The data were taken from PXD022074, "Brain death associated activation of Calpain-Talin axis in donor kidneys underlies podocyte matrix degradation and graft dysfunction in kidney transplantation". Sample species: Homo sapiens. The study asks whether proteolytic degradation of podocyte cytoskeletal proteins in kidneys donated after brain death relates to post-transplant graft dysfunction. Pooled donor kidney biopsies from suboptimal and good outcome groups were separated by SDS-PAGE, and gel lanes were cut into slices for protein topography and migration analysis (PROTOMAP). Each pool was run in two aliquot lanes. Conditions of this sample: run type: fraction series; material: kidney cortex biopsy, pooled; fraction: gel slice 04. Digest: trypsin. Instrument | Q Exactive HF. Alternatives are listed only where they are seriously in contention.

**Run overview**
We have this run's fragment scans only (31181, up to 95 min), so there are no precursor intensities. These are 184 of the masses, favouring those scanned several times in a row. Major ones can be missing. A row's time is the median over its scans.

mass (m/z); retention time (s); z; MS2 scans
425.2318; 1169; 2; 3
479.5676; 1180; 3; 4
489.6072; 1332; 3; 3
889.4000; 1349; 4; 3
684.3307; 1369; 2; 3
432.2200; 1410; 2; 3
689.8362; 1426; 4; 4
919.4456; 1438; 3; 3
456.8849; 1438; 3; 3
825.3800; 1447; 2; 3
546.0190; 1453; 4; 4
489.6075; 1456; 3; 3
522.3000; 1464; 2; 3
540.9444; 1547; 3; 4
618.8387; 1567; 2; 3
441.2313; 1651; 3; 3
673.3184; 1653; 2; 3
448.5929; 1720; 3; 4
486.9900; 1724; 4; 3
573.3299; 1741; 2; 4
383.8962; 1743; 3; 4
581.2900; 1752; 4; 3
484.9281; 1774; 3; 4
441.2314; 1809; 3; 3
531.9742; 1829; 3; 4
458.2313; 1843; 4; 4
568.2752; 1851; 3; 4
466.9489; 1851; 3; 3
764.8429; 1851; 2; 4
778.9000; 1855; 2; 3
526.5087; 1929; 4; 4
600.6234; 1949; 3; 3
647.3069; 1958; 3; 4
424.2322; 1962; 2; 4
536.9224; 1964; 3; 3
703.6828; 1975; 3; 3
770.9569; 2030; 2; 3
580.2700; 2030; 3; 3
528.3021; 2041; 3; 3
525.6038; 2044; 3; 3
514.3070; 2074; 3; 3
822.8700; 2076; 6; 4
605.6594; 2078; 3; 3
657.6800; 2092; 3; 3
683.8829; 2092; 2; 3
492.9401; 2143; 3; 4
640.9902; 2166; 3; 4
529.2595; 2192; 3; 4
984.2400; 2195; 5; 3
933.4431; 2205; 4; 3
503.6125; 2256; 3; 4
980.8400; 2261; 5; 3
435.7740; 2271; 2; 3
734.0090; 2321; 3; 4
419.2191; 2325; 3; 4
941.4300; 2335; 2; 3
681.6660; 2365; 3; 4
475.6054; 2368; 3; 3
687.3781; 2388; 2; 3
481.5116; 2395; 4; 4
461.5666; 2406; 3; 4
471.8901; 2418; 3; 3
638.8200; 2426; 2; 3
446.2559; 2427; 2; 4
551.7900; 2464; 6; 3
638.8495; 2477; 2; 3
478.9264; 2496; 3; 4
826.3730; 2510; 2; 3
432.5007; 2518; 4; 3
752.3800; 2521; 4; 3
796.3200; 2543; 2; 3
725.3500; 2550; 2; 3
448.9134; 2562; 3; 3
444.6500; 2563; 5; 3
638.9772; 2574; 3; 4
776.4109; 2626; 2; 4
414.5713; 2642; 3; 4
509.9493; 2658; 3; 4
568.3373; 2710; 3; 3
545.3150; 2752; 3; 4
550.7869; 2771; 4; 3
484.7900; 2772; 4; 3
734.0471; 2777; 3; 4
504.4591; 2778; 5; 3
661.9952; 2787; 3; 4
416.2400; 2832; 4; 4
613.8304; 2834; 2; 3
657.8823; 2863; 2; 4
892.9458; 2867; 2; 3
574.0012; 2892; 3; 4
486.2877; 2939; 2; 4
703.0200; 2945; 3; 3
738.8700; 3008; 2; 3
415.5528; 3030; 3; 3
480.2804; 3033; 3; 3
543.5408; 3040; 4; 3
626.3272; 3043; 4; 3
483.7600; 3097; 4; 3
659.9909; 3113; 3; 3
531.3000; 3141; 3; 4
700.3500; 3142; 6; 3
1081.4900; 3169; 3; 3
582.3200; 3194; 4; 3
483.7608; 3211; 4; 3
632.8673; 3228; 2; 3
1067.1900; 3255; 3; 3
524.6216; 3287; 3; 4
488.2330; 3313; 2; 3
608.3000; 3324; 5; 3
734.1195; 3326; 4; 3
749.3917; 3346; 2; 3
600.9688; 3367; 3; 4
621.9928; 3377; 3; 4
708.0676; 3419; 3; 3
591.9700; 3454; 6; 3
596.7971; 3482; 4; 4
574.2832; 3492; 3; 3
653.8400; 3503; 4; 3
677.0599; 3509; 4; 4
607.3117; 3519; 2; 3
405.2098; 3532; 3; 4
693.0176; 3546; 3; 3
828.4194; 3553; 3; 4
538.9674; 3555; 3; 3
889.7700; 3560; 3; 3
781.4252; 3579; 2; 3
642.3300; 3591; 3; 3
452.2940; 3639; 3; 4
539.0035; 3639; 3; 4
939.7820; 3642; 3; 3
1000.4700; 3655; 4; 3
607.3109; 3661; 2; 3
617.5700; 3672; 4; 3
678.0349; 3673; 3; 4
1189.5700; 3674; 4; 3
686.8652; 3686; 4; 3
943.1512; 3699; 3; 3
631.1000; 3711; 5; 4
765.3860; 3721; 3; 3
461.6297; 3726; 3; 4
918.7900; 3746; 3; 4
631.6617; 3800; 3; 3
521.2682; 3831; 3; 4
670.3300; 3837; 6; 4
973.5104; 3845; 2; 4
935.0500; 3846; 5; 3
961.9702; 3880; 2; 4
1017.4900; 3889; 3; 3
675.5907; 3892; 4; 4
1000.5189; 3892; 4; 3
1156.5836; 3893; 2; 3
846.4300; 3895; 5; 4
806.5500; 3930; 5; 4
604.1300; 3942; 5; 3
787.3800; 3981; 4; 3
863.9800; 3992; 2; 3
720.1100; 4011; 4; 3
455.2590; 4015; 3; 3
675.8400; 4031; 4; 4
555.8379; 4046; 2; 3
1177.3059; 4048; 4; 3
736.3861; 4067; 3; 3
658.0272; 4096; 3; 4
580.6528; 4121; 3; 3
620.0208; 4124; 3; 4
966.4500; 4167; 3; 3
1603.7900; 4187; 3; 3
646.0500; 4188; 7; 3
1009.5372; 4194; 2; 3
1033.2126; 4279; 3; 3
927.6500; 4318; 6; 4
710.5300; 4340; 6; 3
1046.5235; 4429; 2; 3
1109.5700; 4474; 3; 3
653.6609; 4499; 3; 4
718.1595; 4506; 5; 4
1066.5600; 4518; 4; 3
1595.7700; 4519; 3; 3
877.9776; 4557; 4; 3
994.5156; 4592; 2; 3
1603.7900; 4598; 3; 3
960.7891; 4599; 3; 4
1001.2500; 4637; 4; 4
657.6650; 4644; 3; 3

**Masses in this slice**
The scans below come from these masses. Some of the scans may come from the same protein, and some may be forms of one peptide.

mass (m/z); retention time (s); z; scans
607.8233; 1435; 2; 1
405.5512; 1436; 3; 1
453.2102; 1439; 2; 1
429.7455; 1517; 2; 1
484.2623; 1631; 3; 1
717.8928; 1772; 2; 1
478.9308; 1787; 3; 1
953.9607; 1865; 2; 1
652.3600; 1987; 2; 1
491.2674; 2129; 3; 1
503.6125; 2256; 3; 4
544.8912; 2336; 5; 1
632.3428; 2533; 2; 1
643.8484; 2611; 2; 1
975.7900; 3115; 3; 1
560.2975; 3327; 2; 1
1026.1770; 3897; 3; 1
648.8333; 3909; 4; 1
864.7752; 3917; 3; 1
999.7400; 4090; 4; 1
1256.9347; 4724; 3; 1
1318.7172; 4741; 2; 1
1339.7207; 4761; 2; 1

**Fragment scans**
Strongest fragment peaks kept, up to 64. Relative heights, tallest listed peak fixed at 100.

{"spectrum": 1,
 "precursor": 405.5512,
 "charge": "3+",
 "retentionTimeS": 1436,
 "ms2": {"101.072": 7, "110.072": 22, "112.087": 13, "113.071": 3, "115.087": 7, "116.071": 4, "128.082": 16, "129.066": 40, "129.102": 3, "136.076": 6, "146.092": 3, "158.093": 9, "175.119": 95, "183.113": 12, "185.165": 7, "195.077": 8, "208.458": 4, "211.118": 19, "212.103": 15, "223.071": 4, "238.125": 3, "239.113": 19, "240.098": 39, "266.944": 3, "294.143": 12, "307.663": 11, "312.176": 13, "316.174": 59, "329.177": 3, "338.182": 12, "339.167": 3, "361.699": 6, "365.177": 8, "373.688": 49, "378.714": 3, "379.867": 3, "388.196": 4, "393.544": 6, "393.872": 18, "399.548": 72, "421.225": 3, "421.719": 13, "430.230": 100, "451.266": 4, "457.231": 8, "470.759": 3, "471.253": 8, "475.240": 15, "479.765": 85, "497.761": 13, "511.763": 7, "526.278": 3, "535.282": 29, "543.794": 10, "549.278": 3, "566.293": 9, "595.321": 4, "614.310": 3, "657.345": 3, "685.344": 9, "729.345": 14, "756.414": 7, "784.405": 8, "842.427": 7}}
Peaks accounted for: 175.12 y1, 312.18 y2, 475.24 y3, 238.13 y3^2, 316.17 y4^2, 373.69 y5^2, 430.23 y6^2, 479.77 y7^2, 543.79 y8^2, 158.09 y1-NH3, 457.23 y3-H2O, 614.31 y4-NH3, 307.66 y4-NH3^2, 729.35 y5-NH3, 365.18 y5-NH3^2, 842.43 y6-NH3, 421.23 y6-H2O^2, 421.72 y6-NH3^2, 470.76 y7-H2O^2, 471.25 y7-NH3^2, 535.28 y8-NH3^2, 239.11 b2-H2O, 240.10 b2-NH3, 338.18 b3-H2O, 339.17 b3-NH3, 451.27 b4-H2O, 566.29 b5-H2O, 361.70 b6-H2O^2, 511.76 b8-H2O^2, 101.07 a1, 399.55 p-H2O^3, 110.07 H immonium, 112.09 R-NH3 immonium, 136.08 Y immonium
Call: QQVLDRYHR (firm, 99%)

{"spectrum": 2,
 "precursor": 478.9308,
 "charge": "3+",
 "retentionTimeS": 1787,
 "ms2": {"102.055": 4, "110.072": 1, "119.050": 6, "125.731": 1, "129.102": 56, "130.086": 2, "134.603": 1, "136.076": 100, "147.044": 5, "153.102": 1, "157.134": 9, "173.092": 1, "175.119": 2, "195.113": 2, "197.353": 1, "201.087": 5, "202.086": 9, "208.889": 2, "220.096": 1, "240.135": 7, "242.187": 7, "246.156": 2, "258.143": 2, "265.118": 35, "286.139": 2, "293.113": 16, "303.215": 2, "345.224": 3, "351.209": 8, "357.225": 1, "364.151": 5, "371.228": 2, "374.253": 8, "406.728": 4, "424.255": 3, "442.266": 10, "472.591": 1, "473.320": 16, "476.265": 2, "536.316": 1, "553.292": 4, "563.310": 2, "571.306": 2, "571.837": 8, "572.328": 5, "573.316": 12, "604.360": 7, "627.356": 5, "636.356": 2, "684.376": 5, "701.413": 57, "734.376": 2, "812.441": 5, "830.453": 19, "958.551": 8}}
Peaks accounted for: 303.22 y2, 374.25 y3, 473.32 y4, 604.36 y5, 701.41 y6, 351.21 y6^2, 830.45 y7, 958.55 y8, 536.32 y9^2, 571.84 y10^2, 636.36 y11^2, 293.11 b2, 364.15 b3, 734.38 b6, 129.10 y1-H2O, 130.09 y1-NH3, 357.23 y3-NH3, 684.38 y6-NH3, 812.44 y7-H2O, 406.73 y7-H2O^2, 627.36 y11-H2O^2, 265.12 a2, 173.09 int. EA-CO, 201.09 int. EA, 240.14 int. KE-H2O, 242.19 int. LK, 258.14 int. KE, 371.23 int. LKE, 442.27 int. EALK, 102.06 E immonium, 136.08 Y immonium
Call: YEALKEPMVARK (firm, 99%)

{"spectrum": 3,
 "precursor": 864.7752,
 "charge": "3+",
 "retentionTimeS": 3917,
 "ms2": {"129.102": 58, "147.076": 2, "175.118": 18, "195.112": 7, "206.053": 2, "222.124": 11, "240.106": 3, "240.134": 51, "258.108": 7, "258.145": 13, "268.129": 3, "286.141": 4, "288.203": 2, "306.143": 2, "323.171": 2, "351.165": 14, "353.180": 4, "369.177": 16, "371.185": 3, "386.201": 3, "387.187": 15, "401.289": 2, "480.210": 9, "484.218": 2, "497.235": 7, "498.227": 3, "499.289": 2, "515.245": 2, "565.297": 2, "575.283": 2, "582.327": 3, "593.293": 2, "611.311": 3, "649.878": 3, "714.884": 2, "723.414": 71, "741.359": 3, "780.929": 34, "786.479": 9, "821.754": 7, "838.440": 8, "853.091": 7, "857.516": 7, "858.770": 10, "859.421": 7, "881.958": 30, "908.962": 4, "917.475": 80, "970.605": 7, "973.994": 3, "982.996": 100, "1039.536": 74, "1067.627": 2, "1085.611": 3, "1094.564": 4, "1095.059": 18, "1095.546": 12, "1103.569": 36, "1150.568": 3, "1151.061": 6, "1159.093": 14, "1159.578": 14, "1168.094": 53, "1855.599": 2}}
Peaks accounted for: 175.12 y1, 288.20 y2, 401.29 y3, 786.48 y7, 857.52 y8, 970.61 y9, 649.88 y12^2, 723.41 y13^2, 780.93 y14^2, 838.44 y15^2, 881.96 y16^2, 917.48 y17^2, 983.00 y18^2, 1039.54 y19^2, 1103.57 y20^2, 1168.09 y21^2, 821.75 y22^3, 258.15 b2, 387.19 b3, 515.25 b4, 1067.63 y10-H2O, 908.96 y17-NH3^2, 973.99 y18-H2O^2, 1094.56 y20-H2O^2, 1095.06 y20-NH3^2, 1159.09 y21-H2O^2, 1159.58 y21-NH3^2, 240.13 b2-H2O, 369.18 b3-H2O, 497.24 b4-H2O, 741.36 b6-H2O, 371.19 b6-H2O^2, 858.77 p-H2O^3, 258.11 int. EQ, 386.20 int. KEQ, 499.29 int. KEQL
Call: EKEQLMASDDFGRDLASVQALLR (firm, 99%)

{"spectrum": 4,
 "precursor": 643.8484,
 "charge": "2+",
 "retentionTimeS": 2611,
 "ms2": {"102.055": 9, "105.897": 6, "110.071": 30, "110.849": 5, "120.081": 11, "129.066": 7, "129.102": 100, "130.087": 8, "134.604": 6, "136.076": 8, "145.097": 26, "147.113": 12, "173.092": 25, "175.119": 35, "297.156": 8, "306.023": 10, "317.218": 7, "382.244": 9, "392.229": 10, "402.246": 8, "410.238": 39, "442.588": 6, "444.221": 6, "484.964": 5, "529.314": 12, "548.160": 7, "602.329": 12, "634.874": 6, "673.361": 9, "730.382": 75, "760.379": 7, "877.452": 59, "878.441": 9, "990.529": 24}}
Peaks accounted for: 175.12 y1, 402.25 y3, 602.33 y5, 673.36 y6, 730.38 y7, 877.45 y8, 990.53 y9, 297.16 b3, 410.24 b4, 392.23 b4-H2O, 382.24 a4, 129.07 int. GA, 102.06 E immonium, 120.08 F immonium
Call: (pyro)-QGKLFGAAEVQR (firm, 99%)

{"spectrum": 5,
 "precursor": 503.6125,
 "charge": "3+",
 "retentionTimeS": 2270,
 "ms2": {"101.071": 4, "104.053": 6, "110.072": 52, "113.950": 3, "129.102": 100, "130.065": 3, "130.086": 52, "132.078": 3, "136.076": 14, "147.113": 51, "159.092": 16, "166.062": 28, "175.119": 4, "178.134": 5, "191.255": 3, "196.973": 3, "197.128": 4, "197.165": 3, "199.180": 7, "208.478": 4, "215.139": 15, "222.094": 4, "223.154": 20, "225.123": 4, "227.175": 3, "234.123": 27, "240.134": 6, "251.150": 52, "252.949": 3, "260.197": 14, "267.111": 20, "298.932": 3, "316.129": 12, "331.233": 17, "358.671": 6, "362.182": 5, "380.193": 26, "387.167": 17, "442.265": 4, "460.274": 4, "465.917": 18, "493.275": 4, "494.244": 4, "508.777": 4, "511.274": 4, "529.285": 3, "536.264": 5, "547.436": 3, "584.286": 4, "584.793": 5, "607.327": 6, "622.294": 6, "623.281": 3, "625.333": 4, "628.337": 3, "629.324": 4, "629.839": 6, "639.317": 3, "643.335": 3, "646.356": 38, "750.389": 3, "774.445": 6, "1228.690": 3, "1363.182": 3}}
Peaks accounted for: 147.11 y1, 260.20 y2, 331.23 y3, 460.27 y4, 646.36 y5, 774.45 y6, 508.78 y8^2, 629.84 y10^2, 465.92 y11^3, 251.15 b2, 380.19 b3, 493.28 b4, 607.33 b5, 129.10 y1-H2O, 130.09 y1-NH3, 442.27 y4-H2O, 628.34 y5-H2O, 629.32 y5-NH3, 362.18 b3-H2O, 223.15 a2, 267.11 int. HE, 316.13 int. WE, 387.17 int. WEA, 101.07 Q immonium, 110.07 H immonium, 159.09 W immonium
Call: LHELNQKWEALK (firm, 99%)

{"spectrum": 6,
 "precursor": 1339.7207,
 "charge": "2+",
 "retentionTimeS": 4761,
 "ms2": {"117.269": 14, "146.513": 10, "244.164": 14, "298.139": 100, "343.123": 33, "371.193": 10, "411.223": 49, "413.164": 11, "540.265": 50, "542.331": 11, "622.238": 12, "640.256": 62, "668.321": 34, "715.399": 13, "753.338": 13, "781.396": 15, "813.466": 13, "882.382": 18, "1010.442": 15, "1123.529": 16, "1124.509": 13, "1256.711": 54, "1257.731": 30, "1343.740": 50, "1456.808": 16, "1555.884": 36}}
Peaks accounted for: 244.16 y2, 715.40 y7, 1256.71 y12, 1343.74 y13, 1555.88 y15, 343.12 b3, 640.26 b6, 753.34 b7, 882.38 b8, 1010.44 b9, 1123.53 b10, 622.24 b6-H2O, 298.14 int. PAE, 371.19 int. LEQ, 411.22 int. PAEL, 413.16 int. DPAE, 540.27 int. PAELE, 542.33 int. PAFIL, 668.32 int. PAELEQ
Call: (ac)-NADPAELEQIVLSPAFILAAESLPK (tentative, 40%)

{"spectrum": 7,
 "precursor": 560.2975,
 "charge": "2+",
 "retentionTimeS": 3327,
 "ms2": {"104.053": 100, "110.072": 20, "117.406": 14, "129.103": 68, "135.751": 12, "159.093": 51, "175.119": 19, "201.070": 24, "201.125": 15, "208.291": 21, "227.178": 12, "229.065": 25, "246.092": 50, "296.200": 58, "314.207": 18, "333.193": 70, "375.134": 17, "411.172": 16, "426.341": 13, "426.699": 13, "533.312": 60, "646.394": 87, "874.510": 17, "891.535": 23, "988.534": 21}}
Peaks accounted for: 333.19 y2, 533.31 y4, 646.39 y5, 874.51 y7, 246.09 b2, 375.13 b3, 129.10 y1-H2O, 229.07 b2-NH3, 201.13 int. IS, 296.20 int. ISL-H2O, 314.21 int. ISL, 104.05 M immonium, 159.09 W immonium
Call: MNEVISLWK (firm, 99%)

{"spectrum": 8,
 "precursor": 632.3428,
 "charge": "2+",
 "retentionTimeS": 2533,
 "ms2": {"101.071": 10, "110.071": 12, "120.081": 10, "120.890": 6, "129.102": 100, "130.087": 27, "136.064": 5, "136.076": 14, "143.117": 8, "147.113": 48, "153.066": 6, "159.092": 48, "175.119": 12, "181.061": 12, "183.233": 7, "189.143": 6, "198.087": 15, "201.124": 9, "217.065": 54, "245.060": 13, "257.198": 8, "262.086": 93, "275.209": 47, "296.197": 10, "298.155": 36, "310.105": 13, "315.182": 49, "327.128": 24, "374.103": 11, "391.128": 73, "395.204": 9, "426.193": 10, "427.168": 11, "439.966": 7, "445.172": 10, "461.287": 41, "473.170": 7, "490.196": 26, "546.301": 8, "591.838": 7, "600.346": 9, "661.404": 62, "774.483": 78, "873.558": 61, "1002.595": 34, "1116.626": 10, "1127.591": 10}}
Peaks accounted for: 147.11 y1, 275.21 y2, 461.29 y3, 661.40 y5, 774.48 y6, 873.56 y7, 1002.60 y8, 262.09 b2, 391.13 b3, 490.20 b4, 129.10 y1-H2O, 130.09 y1-NH3, 257.20 y2-H2O, 198.09 b2-CH4SO, 245.06 b2-NH3, 327.13 b3-CH4SO, 374.10 b3-NH3, 473.17 b4-NH3, 600.35 p-CH4SO^2, 201.12 int. IS, 315.18 int. WK, 159.09 W immonium
Call: M(ox)NEVISLWKK (firm, 99%)

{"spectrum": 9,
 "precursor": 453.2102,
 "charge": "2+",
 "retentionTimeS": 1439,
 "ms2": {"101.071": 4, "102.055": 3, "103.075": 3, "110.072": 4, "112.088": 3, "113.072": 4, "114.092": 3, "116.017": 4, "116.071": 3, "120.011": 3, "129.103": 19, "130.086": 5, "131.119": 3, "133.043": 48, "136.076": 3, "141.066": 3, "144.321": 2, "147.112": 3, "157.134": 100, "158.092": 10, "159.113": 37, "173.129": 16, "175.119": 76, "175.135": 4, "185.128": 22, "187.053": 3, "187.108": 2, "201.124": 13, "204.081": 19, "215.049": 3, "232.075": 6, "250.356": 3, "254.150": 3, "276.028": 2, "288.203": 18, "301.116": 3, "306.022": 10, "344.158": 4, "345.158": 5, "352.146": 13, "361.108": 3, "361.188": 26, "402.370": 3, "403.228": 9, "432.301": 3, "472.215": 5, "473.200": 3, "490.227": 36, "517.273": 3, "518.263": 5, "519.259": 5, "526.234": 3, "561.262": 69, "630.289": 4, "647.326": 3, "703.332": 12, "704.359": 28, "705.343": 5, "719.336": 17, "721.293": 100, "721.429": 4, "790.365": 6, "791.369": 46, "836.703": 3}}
Peaks accounted for: 175.12 y1, 361.19 y3, 490.23 y4, 561.26 y5, 721.29 y6, 185.13 b2, 345.16 b3, 158.09 y1-NH3, 344.16 y3-NH3, 472.22 y4-H2O, 473.20 y4-NH3, 352.15 y6-H2O^2, 157.13 a2, 204.08 int. C(cam)A-CO, 232.08 int. C(cam)A, 102.06 E immonium, 112.09 R-NH3 immonium, 133.04 C(cam) immonium
Call: ALC(cam)AEADR (firm, 99%)

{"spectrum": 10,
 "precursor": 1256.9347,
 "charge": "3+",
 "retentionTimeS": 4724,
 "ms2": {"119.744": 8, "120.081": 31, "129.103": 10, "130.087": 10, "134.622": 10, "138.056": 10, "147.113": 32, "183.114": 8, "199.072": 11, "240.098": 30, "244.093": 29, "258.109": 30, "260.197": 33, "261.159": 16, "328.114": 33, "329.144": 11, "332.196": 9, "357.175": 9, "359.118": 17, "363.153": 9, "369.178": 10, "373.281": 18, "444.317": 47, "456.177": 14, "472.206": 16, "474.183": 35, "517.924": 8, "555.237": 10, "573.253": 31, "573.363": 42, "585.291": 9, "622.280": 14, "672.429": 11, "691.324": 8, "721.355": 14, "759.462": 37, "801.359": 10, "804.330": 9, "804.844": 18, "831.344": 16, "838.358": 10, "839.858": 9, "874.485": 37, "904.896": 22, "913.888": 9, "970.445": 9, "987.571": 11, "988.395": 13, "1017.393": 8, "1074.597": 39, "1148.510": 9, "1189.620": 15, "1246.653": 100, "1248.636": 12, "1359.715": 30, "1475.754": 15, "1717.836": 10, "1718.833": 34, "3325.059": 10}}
Peaks accounted for: 147.11 y1, 260.20 y2, 373.28 y3, 444.32 y4, 573.36 y5, 672.43 y6, 759.46 y7, 874.49 y8, 987.57 y9, 1074.60 y10, 1189.62 y11, 1246.65 y12, 1359.72 y13, 1717.84 y16, 474.18 b4, 573.25 b5, 988.40 b8, 804.33 b13^2, 839.86 b14^2, 129.10 y1-H2O, 130.09 y1-NH3, 199.07 b2-H2O, 328.11 b3-H2O, 456.18 b4-H2O, 555.24 b5-H2O, 831.34 b14-NH3^2, 240.10 int. EQ-H2O, 244.09 int. NE, 258.11 int. EQ, 261.16 int. FL, 329.14 int. VDN, 332.20 int. AFL, 357.18 int. EQV, 359.12 int. NED, 472.21 int. EQVD, 120.08 F immonium
Call: DTEQVDNWM(ox)SKQEAFLLNEDLGDSLDSVEALLK (firm, 99%)

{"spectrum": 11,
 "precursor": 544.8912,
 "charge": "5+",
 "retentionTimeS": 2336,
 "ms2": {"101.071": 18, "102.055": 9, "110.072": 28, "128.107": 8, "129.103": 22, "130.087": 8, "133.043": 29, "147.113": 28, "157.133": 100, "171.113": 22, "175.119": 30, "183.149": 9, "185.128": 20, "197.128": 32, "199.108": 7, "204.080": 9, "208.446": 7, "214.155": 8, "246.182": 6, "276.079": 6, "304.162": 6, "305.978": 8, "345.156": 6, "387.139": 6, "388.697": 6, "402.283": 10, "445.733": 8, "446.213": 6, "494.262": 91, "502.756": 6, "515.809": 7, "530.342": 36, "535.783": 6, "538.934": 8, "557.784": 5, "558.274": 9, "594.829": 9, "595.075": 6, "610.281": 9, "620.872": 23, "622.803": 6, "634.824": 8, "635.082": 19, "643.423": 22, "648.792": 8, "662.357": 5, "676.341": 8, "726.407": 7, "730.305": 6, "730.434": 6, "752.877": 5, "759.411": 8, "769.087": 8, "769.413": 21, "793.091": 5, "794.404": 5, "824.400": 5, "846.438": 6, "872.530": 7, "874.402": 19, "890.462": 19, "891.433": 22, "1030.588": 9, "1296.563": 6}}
Against scan 9, the neutral mass is about 1815.01 Da heavier. The peaks in common include that scan's b2, b3 and y1.
Peaks accounted for: 175.12 y1, 402.28 y3, 530.34 y4, 643.42 y5, 872.53 y7, 1030.59 y9, 515.81 y9^2, 620.87 y11^2, 769.09 y20^3, 185.13 b2, 345.16 b3, 157.13 a2, 101.07 Q immonium, 102.06 E immonium, 110.07 H immonium, 133.04 C(cam) immonium
Call: ALC(cam)AEADRLQQSHPLSATQIQVKR (good, 90%)

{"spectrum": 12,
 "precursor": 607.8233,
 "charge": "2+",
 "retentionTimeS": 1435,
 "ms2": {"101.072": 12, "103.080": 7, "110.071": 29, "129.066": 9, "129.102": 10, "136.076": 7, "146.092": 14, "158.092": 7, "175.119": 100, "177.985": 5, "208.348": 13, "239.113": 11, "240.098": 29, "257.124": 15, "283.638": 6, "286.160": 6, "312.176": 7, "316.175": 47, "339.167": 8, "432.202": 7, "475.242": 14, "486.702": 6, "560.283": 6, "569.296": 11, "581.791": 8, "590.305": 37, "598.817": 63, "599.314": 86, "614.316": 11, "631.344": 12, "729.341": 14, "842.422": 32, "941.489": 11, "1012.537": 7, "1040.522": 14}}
Same neutral mass as scan 1, at another charge and at about the same time. Shared peaks include that scan's y1, y2, y3 and y4^2.
Peaks accounted for: 175.12 y1, 312.18 y2, 475.24 y3, 631.34 y4, 316.18 y4^2, 257.12 b2, 1040.52 b8, 158.09 y1-NH3, 614.32 y4-NH3, 729.34 y5-NH3, 842.42 y6-NH3, 941.49 y7-NH3, 239.11 b2-H2O, 240.10 b2-NH3, 339.17 b3-NH3, 101.07 a1, 1012.54 a8, 598.82 p-H2O^2, 599.31 p-NH3^2, 110.07 H immonium, 136.08 Y immonium
Call: QQVLDRYHR (firm, 99%)

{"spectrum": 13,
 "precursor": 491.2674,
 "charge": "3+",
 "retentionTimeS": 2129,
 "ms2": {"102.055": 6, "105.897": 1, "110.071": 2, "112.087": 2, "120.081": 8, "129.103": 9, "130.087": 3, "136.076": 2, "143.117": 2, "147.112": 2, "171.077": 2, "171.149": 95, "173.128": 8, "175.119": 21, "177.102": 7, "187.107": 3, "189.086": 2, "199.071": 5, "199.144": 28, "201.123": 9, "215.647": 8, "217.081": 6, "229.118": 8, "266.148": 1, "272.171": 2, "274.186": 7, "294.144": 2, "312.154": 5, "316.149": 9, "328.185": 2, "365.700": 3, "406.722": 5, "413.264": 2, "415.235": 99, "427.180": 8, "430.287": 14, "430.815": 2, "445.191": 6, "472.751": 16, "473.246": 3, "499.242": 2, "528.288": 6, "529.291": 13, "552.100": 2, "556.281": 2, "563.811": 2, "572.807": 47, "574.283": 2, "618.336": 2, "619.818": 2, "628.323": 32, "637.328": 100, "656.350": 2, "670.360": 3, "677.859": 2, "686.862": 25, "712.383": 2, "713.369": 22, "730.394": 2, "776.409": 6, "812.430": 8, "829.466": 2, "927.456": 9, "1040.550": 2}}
Peaks accounted for: 175.12 y1, 274.19 y2, 430.29 y3, 215.65 y3^2, 730.39 y6, 365.70 y6^2, 829.47 y7, 415.24 y7^2, 472.75 y8^2, 529.29 y9^2, 572.81 y10^2, 637.33 y11^2, 686.86 y12^2, 199.14 b2, 328.19 b3, 413.26 y3-NH3, 528.29 y4-NH3, 656.35 y5-NH3, 712.38 y6-H2O, 713.37 y6-NH3, 812.43 y7-NH3, 406.72 y7-NH3^2, 927.46 y8-NH3, 1040.55 y9-NH3, 628.32 y11-H2O^2, 677.86 y12-H2O^2, 171.15 a2, 173.13 int. SL-CO, 189.09 int. ES-CO, 199.07 int. ES-H2O, 201.12 int. SL, 217.08 int. ES, 229.12 int. VE, 316.15 int. VES, 445.19 int. ESLD, 102.06 E immonium, 112.09 R-NH3 immonium
Call: VVESLDVGQDRVR (firm, 99%)

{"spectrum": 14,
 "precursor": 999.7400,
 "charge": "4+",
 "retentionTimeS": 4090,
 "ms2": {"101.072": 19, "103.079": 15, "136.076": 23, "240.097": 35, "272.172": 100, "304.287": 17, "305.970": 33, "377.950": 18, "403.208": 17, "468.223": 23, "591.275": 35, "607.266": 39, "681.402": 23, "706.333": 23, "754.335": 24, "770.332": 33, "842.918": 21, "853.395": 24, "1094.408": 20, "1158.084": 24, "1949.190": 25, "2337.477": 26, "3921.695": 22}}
Peaks accounted for: 272.17 y2, 403.21 y3, 591.28 y5, 754.34 y6, 853.40 y7, 101.07 Q immonium, 136.08 Y immonium
Call: LKDINKVAEDLESEGLM(ox)AEEVQAVQQQEVYGMMPR picked at isotope +2 (tentative, 45%); or LKDIN(deam)KVAEDLESEGLM(ox)AEEVQAVQQQEVYGMMPR picked at isotope +1 (speculative, 5%)

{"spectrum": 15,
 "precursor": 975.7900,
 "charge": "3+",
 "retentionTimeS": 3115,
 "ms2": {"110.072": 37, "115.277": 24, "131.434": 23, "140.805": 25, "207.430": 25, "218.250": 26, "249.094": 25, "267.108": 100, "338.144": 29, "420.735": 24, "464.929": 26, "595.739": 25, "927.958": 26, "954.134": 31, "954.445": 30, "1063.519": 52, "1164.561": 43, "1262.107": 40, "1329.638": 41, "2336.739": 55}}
Peaks accounted for: 927.96 y16^2, 1063.52 y19^2, 1164.56 y21^2, 267.11 b2, 338.14 b3, 1329.64 y11-H2O, 954.45 y17-H2O^2, 249.09 b2-H2O, 110.07 H immonium
Call: HEALM(ox)SDLSAYGSSIQ(deam)ALREQAQSC(cam)R (speculative, 15%); or HEALM(ox)SDLSAYGSSIQALREQAQ(deam)SC(cam)R (speculative, 15%); or HEALM(ox)SDLSAYGSSIQALREQ(deam)AQSC(cam)R (speculative, 15%)

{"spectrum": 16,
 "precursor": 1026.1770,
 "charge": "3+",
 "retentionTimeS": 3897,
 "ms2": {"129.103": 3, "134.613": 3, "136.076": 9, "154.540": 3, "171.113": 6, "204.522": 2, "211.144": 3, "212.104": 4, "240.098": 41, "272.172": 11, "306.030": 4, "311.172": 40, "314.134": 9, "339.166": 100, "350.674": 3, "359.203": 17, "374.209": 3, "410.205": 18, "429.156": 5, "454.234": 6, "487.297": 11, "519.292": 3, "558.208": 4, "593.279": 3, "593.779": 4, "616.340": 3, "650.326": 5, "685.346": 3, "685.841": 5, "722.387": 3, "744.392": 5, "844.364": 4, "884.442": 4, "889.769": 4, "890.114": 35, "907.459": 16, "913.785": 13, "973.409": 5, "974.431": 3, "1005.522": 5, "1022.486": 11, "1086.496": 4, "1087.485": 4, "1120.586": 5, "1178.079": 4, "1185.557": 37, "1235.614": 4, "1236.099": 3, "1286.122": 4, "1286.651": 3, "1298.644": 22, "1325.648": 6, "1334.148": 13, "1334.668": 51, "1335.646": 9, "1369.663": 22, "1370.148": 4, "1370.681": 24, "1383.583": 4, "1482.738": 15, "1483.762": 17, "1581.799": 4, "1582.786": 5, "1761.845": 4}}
Peaks accounted for: 272.17 y2, 359.20 y3, 487.30 y4, 616.34 y5, 744.39 y6, 907.46 y7, 454.23 y7^2, 1022.49 y8, 1185.56 y9, 593.28 y9^2, 1298.64 y10, 1369.66 y11, 685.35 y11^2, 1482.74 y12, 1581.80 y13, 1334.15 y23^2, 240.10 b2, 339.17 b3, 410.21 b4, 1325.65 y23-NH3^2, 1761.85 b17-NH3, 212.10 a2, 311.17 a3, 171.11 int. VA, 314.13 int. PTD, 136.08 Y immonium, 593.78 y9^2+i
Call: (pyro)-QQVAPTDDETGKELVLALYDYQEKSPR (firm, 99%)

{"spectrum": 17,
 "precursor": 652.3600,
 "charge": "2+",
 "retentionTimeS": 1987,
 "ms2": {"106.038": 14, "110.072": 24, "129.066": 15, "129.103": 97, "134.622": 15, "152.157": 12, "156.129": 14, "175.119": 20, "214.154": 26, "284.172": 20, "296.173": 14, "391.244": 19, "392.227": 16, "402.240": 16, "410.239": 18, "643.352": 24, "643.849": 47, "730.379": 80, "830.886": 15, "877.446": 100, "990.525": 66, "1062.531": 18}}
Compared with scan 4, this peptide measures about 17.02 Da heavier. Recurring here: scan 4's y1, y3, y7, y8 and y9.
Peaks accounted for: 175.12 y1, 402.24 y3, 730.38 y7, 877.45 y8, 990.53 y9, 296.17 b3-H2O, 410.24 b4-NH3, 643.35 p-H2O^2, 643.85 p-NH3^2, 129.07 int. GA
Call: QGKLFGAAEVQR (good, 90%)

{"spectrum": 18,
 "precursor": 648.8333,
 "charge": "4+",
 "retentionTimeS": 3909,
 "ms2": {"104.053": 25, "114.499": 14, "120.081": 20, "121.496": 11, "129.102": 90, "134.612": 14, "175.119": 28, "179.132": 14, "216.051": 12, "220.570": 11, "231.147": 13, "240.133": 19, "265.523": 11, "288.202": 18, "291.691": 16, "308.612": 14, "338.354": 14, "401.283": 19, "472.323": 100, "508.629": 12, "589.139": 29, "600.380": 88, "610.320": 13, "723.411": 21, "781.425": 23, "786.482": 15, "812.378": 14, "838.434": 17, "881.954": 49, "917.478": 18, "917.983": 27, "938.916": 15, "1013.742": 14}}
The same neutral mass as scan 3, in a different charge state and at about the same time. Shared peaks include that scan's y1, y2, y3, y7, y13^2, y15^2, y16^2 and y17^2.
Peaks accounted for: 175.12 y1, 288.20 y2, 401.28 y3, 472.32 y4, 600.38 y5, 786.48 y7, 723.41 y13^2, 838.43 y15^2, 881.95 y16^2, 917.48 y17^2, 240.13 b2-H2O, 610.32 b5-H2O, 938.92 b17-NH3^2, 104.05 M immonium, 120.08 F immonium, 917.98 y17^2+i
Call: EKEQLMASDDFGRDLASVQALLR (good, 90%)

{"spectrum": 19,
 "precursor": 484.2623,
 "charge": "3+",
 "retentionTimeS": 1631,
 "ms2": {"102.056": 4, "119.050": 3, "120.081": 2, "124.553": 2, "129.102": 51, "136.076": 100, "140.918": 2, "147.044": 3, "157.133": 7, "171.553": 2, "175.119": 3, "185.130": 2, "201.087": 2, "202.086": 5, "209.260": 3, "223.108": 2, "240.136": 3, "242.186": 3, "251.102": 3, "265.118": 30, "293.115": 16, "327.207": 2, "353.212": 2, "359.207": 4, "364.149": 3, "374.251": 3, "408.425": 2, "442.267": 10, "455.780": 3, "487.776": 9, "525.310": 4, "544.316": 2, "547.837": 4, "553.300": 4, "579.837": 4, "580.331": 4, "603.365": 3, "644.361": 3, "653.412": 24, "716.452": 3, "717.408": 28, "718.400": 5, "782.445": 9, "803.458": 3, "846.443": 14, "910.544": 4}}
Relative to scan 2, this peptide measures about 15.99 Da heavier. Recurring here: scan 2's b2, b3 and y3. Moved by the same mass, divided by the ion's charge: scan 2's y6 to 717.41, y6^2 to 359.21, y7 to 846.44, y9^2 to 544.32, y10^2 to 579.84.
Peaks accounted for: 374.25 y3, 717.41 y6, 359.21 y6^2, 846.44 y7, 487.78 y8^2, 544.32 y9^2, 579.84 y10^2, 644.36 y11^2, 293.12 b2, 364.15 b3, 129.10 y1-H2O, 653.41 y6-CH4SO, 327.21 y6-CH4SO^2, 910.54 y8-CH4SO, 455.78 y8-CH4SO^2, 547.84 y10-CH4SO^2, 265.12 a2, 157.13 int. AL-CO, 185.13 int. AL, 201.09 int. EA, 242.19 int. LK, 442.27 int. EALK, 102.06 E immonium, 136.08 Y immonium
Call: YEALKEPM(ox)VARK (firm, 99%)

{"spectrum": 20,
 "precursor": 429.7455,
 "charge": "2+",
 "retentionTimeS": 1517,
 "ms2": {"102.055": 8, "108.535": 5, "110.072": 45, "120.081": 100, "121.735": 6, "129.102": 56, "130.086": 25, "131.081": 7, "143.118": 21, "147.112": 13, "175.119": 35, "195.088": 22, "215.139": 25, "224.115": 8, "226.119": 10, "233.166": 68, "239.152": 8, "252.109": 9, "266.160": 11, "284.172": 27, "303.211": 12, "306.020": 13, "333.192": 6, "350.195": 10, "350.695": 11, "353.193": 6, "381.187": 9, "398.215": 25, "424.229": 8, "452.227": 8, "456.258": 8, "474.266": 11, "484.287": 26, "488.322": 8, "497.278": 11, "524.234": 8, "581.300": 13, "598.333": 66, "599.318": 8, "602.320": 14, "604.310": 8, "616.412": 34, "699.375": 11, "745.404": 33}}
Peaks accounted for: 147.11 y1, 284.17 y2, 398.22 y3, 497.28 y4, 598.33 y5, 745.40 y6, 129.10 y1-H2O, 130.09 y1-NH3, 266.16 y2-H2O, 381.19 y3-NH3, 581.30 y5-NH3, 233.17 a2, 224.12 int. NH-CO, 252.11 int. NH, 452.23 int. TVNH, 110.07 H immonium, 120.08 F immonium
Call: IFTVNHK (good, 90%)

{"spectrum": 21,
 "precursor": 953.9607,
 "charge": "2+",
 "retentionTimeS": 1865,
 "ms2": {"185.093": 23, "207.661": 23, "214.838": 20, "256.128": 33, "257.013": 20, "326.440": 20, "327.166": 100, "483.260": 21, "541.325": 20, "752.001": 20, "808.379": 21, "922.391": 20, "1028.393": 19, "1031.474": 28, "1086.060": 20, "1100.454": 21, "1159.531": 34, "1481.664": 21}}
Peaks accounted for: 1031.47 y13, 1159.53 y15, 1481.66 y19, 185.09 b2, 256.13 b3, 327.17 b4, 483.26 b6
Call: (ac)-AAAAVGAGHGAGGPGAASSSGGAR (good, 90%)

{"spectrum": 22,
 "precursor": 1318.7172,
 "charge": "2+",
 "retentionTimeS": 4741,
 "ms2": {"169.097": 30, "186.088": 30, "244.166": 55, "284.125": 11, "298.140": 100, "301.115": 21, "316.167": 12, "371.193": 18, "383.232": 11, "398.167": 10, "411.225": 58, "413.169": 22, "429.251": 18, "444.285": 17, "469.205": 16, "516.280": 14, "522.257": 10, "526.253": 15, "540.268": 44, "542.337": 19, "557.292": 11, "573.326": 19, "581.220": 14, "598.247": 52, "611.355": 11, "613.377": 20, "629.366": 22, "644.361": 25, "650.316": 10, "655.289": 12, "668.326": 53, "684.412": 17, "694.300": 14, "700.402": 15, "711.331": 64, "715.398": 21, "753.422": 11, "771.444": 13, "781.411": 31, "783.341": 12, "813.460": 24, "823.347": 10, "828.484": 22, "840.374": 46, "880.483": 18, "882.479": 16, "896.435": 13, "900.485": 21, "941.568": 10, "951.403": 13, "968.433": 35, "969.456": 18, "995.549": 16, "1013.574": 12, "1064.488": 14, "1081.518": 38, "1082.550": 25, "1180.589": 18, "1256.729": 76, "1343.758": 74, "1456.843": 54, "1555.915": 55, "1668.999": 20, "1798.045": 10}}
Peaks accounted for: 244.17 y2, 444.29 y4, 573.33 y5, 644.36 y6, 715.40 y7, 828.48 y8, 941.57 y9, 1256.73 y12, 1343.76 y13, 1456.84 y14, 1555.92 y15, 1669.00 y16, 186.09 b2, 301.12 b3, 398.17 b4, 469.21 b5, 598.25 b6, 711.33 b7, 840.37 b8, 968.43 b9, 1081.52 b10, 1180.59 b11, 581.22 b6-NH3, 694.30 b7-NH3, 823.35 b8-NH3, 951.40 b9-NH3, 1064.49 b10-NH3, 169.10 int. PA, 284.13 int. ADP, 298.14 int. PAE, 316.17 int. PAF, 371.19 int. LEQ, 411.23 int. PAEL, 413.17 int. DPAE, 429.25 int. PAFI, 540.27 int. PAELE, 542.34 int. PAFIL, 668.33 int. PAELEQ
Call: NADPAELEQIVLSPAFILAAESLPK (firm, 99%)

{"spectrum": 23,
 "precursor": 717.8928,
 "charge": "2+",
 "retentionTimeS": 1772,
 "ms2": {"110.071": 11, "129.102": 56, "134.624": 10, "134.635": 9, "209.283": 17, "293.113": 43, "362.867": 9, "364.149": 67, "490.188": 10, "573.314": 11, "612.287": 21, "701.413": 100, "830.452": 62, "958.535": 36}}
Same neutral mass as scan 2, in a different charge state and at about the same time. Shared peaks include scan 2's b2, b3, y6 and y7.
Peaks accounted for: 701.41 y6, 830.45 y7, 293.11 b2, 364.15 b3, 129.10 y1-H2O
Call: YEALKEPMVARK (good, 90%)

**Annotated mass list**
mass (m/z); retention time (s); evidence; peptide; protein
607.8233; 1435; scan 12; QQVLDRYHR; SPTAN1
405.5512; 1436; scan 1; QQVLDRYHR; SPTAN1
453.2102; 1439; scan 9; ALC(cam)AEADR; SPTAN1
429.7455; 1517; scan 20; IFTVNHK; -
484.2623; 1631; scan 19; YEALKEPM(ox)VARK; SPTAN1
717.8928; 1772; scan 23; YEALKEPMVARK; SPTAN1
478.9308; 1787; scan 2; YEALKEPMVARK; SPTAN1
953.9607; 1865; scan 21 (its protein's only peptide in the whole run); (ac)-AAAAVGAGHGAGGPGAASSSGGAR; SLC35E1 (rests on one peptide)
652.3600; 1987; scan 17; QGKLFGAAEVQR; SPTAN1
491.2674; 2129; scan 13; VVESLDVGQDRVR; COL6A3
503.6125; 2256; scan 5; LHELNQKWEALK; SPTAN1
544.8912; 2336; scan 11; ALC(cam)AEADRLQQSHPLSATQIQVKR; SPTAN1
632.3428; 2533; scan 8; M(ox)NEVISLWKK; SPTAN1
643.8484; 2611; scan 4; (pyro)-QGKLFGAAEVQR; SPTAN1
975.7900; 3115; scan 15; HEALM(ox)SDLSAYGSSIQ(deam)ALREQAQSC(cam)R (only a guess); SPTAN1, if the peptide is right
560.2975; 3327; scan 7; MNEVISLWK; SPTAN1
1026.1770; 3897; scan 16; (pyro)-QQVAPTDDETGKELVLALYDYQEKSPR; SPTAN1
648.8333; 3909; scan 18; EKEQLMASDDFGRDLASVQALLR; SPTAN1
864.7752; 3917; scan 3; EKEQLMASDDFGRDLASVQALLR; SPTAN1
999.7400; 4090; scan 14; LKDINKVAEDLESEGLM(ox)AEEVQAVQQQEVYGMMPR picked at isotope +2 (only a guess); SPTAN1, if the peptide is right
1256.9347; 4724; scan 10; DTEQVDNWM(ox)SKQEAFLLNEDLGDSLDSVEALLK; SPTAN1
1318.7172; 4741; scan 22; NADPAELEQIVLSPAFILAAESLPK; COL6A3
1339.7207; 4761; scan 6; (ac)-NADPAELEQIVLSPAFILAAESLPK (only a guess); COL6A3, if the peptide is right

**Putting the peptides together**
- Scans 1, 2, 3, 4, 5, 7, 8, 9, 10, 11, 12, 16, 17, 18, 19 and 23: 11 peptides of Spectrin alpha chain, non-erythrocytic 1 (SPTAN1, Q13813). These scans cover residues 20-28, 248-259, 273-295, 313-336, 475-507, 653-662, 766-777, 865-876 and 958-984 of its 2472 residues. Scans 14 and 15 may belong here too.
- Scans 13 and 22: 2 peptides of Collagen alpha-3(VI) chain (COL6A3, P12111). These scans cover residues 977-1001 and 1054-1066 of its 3177 residues. Scan 6 may belong here too.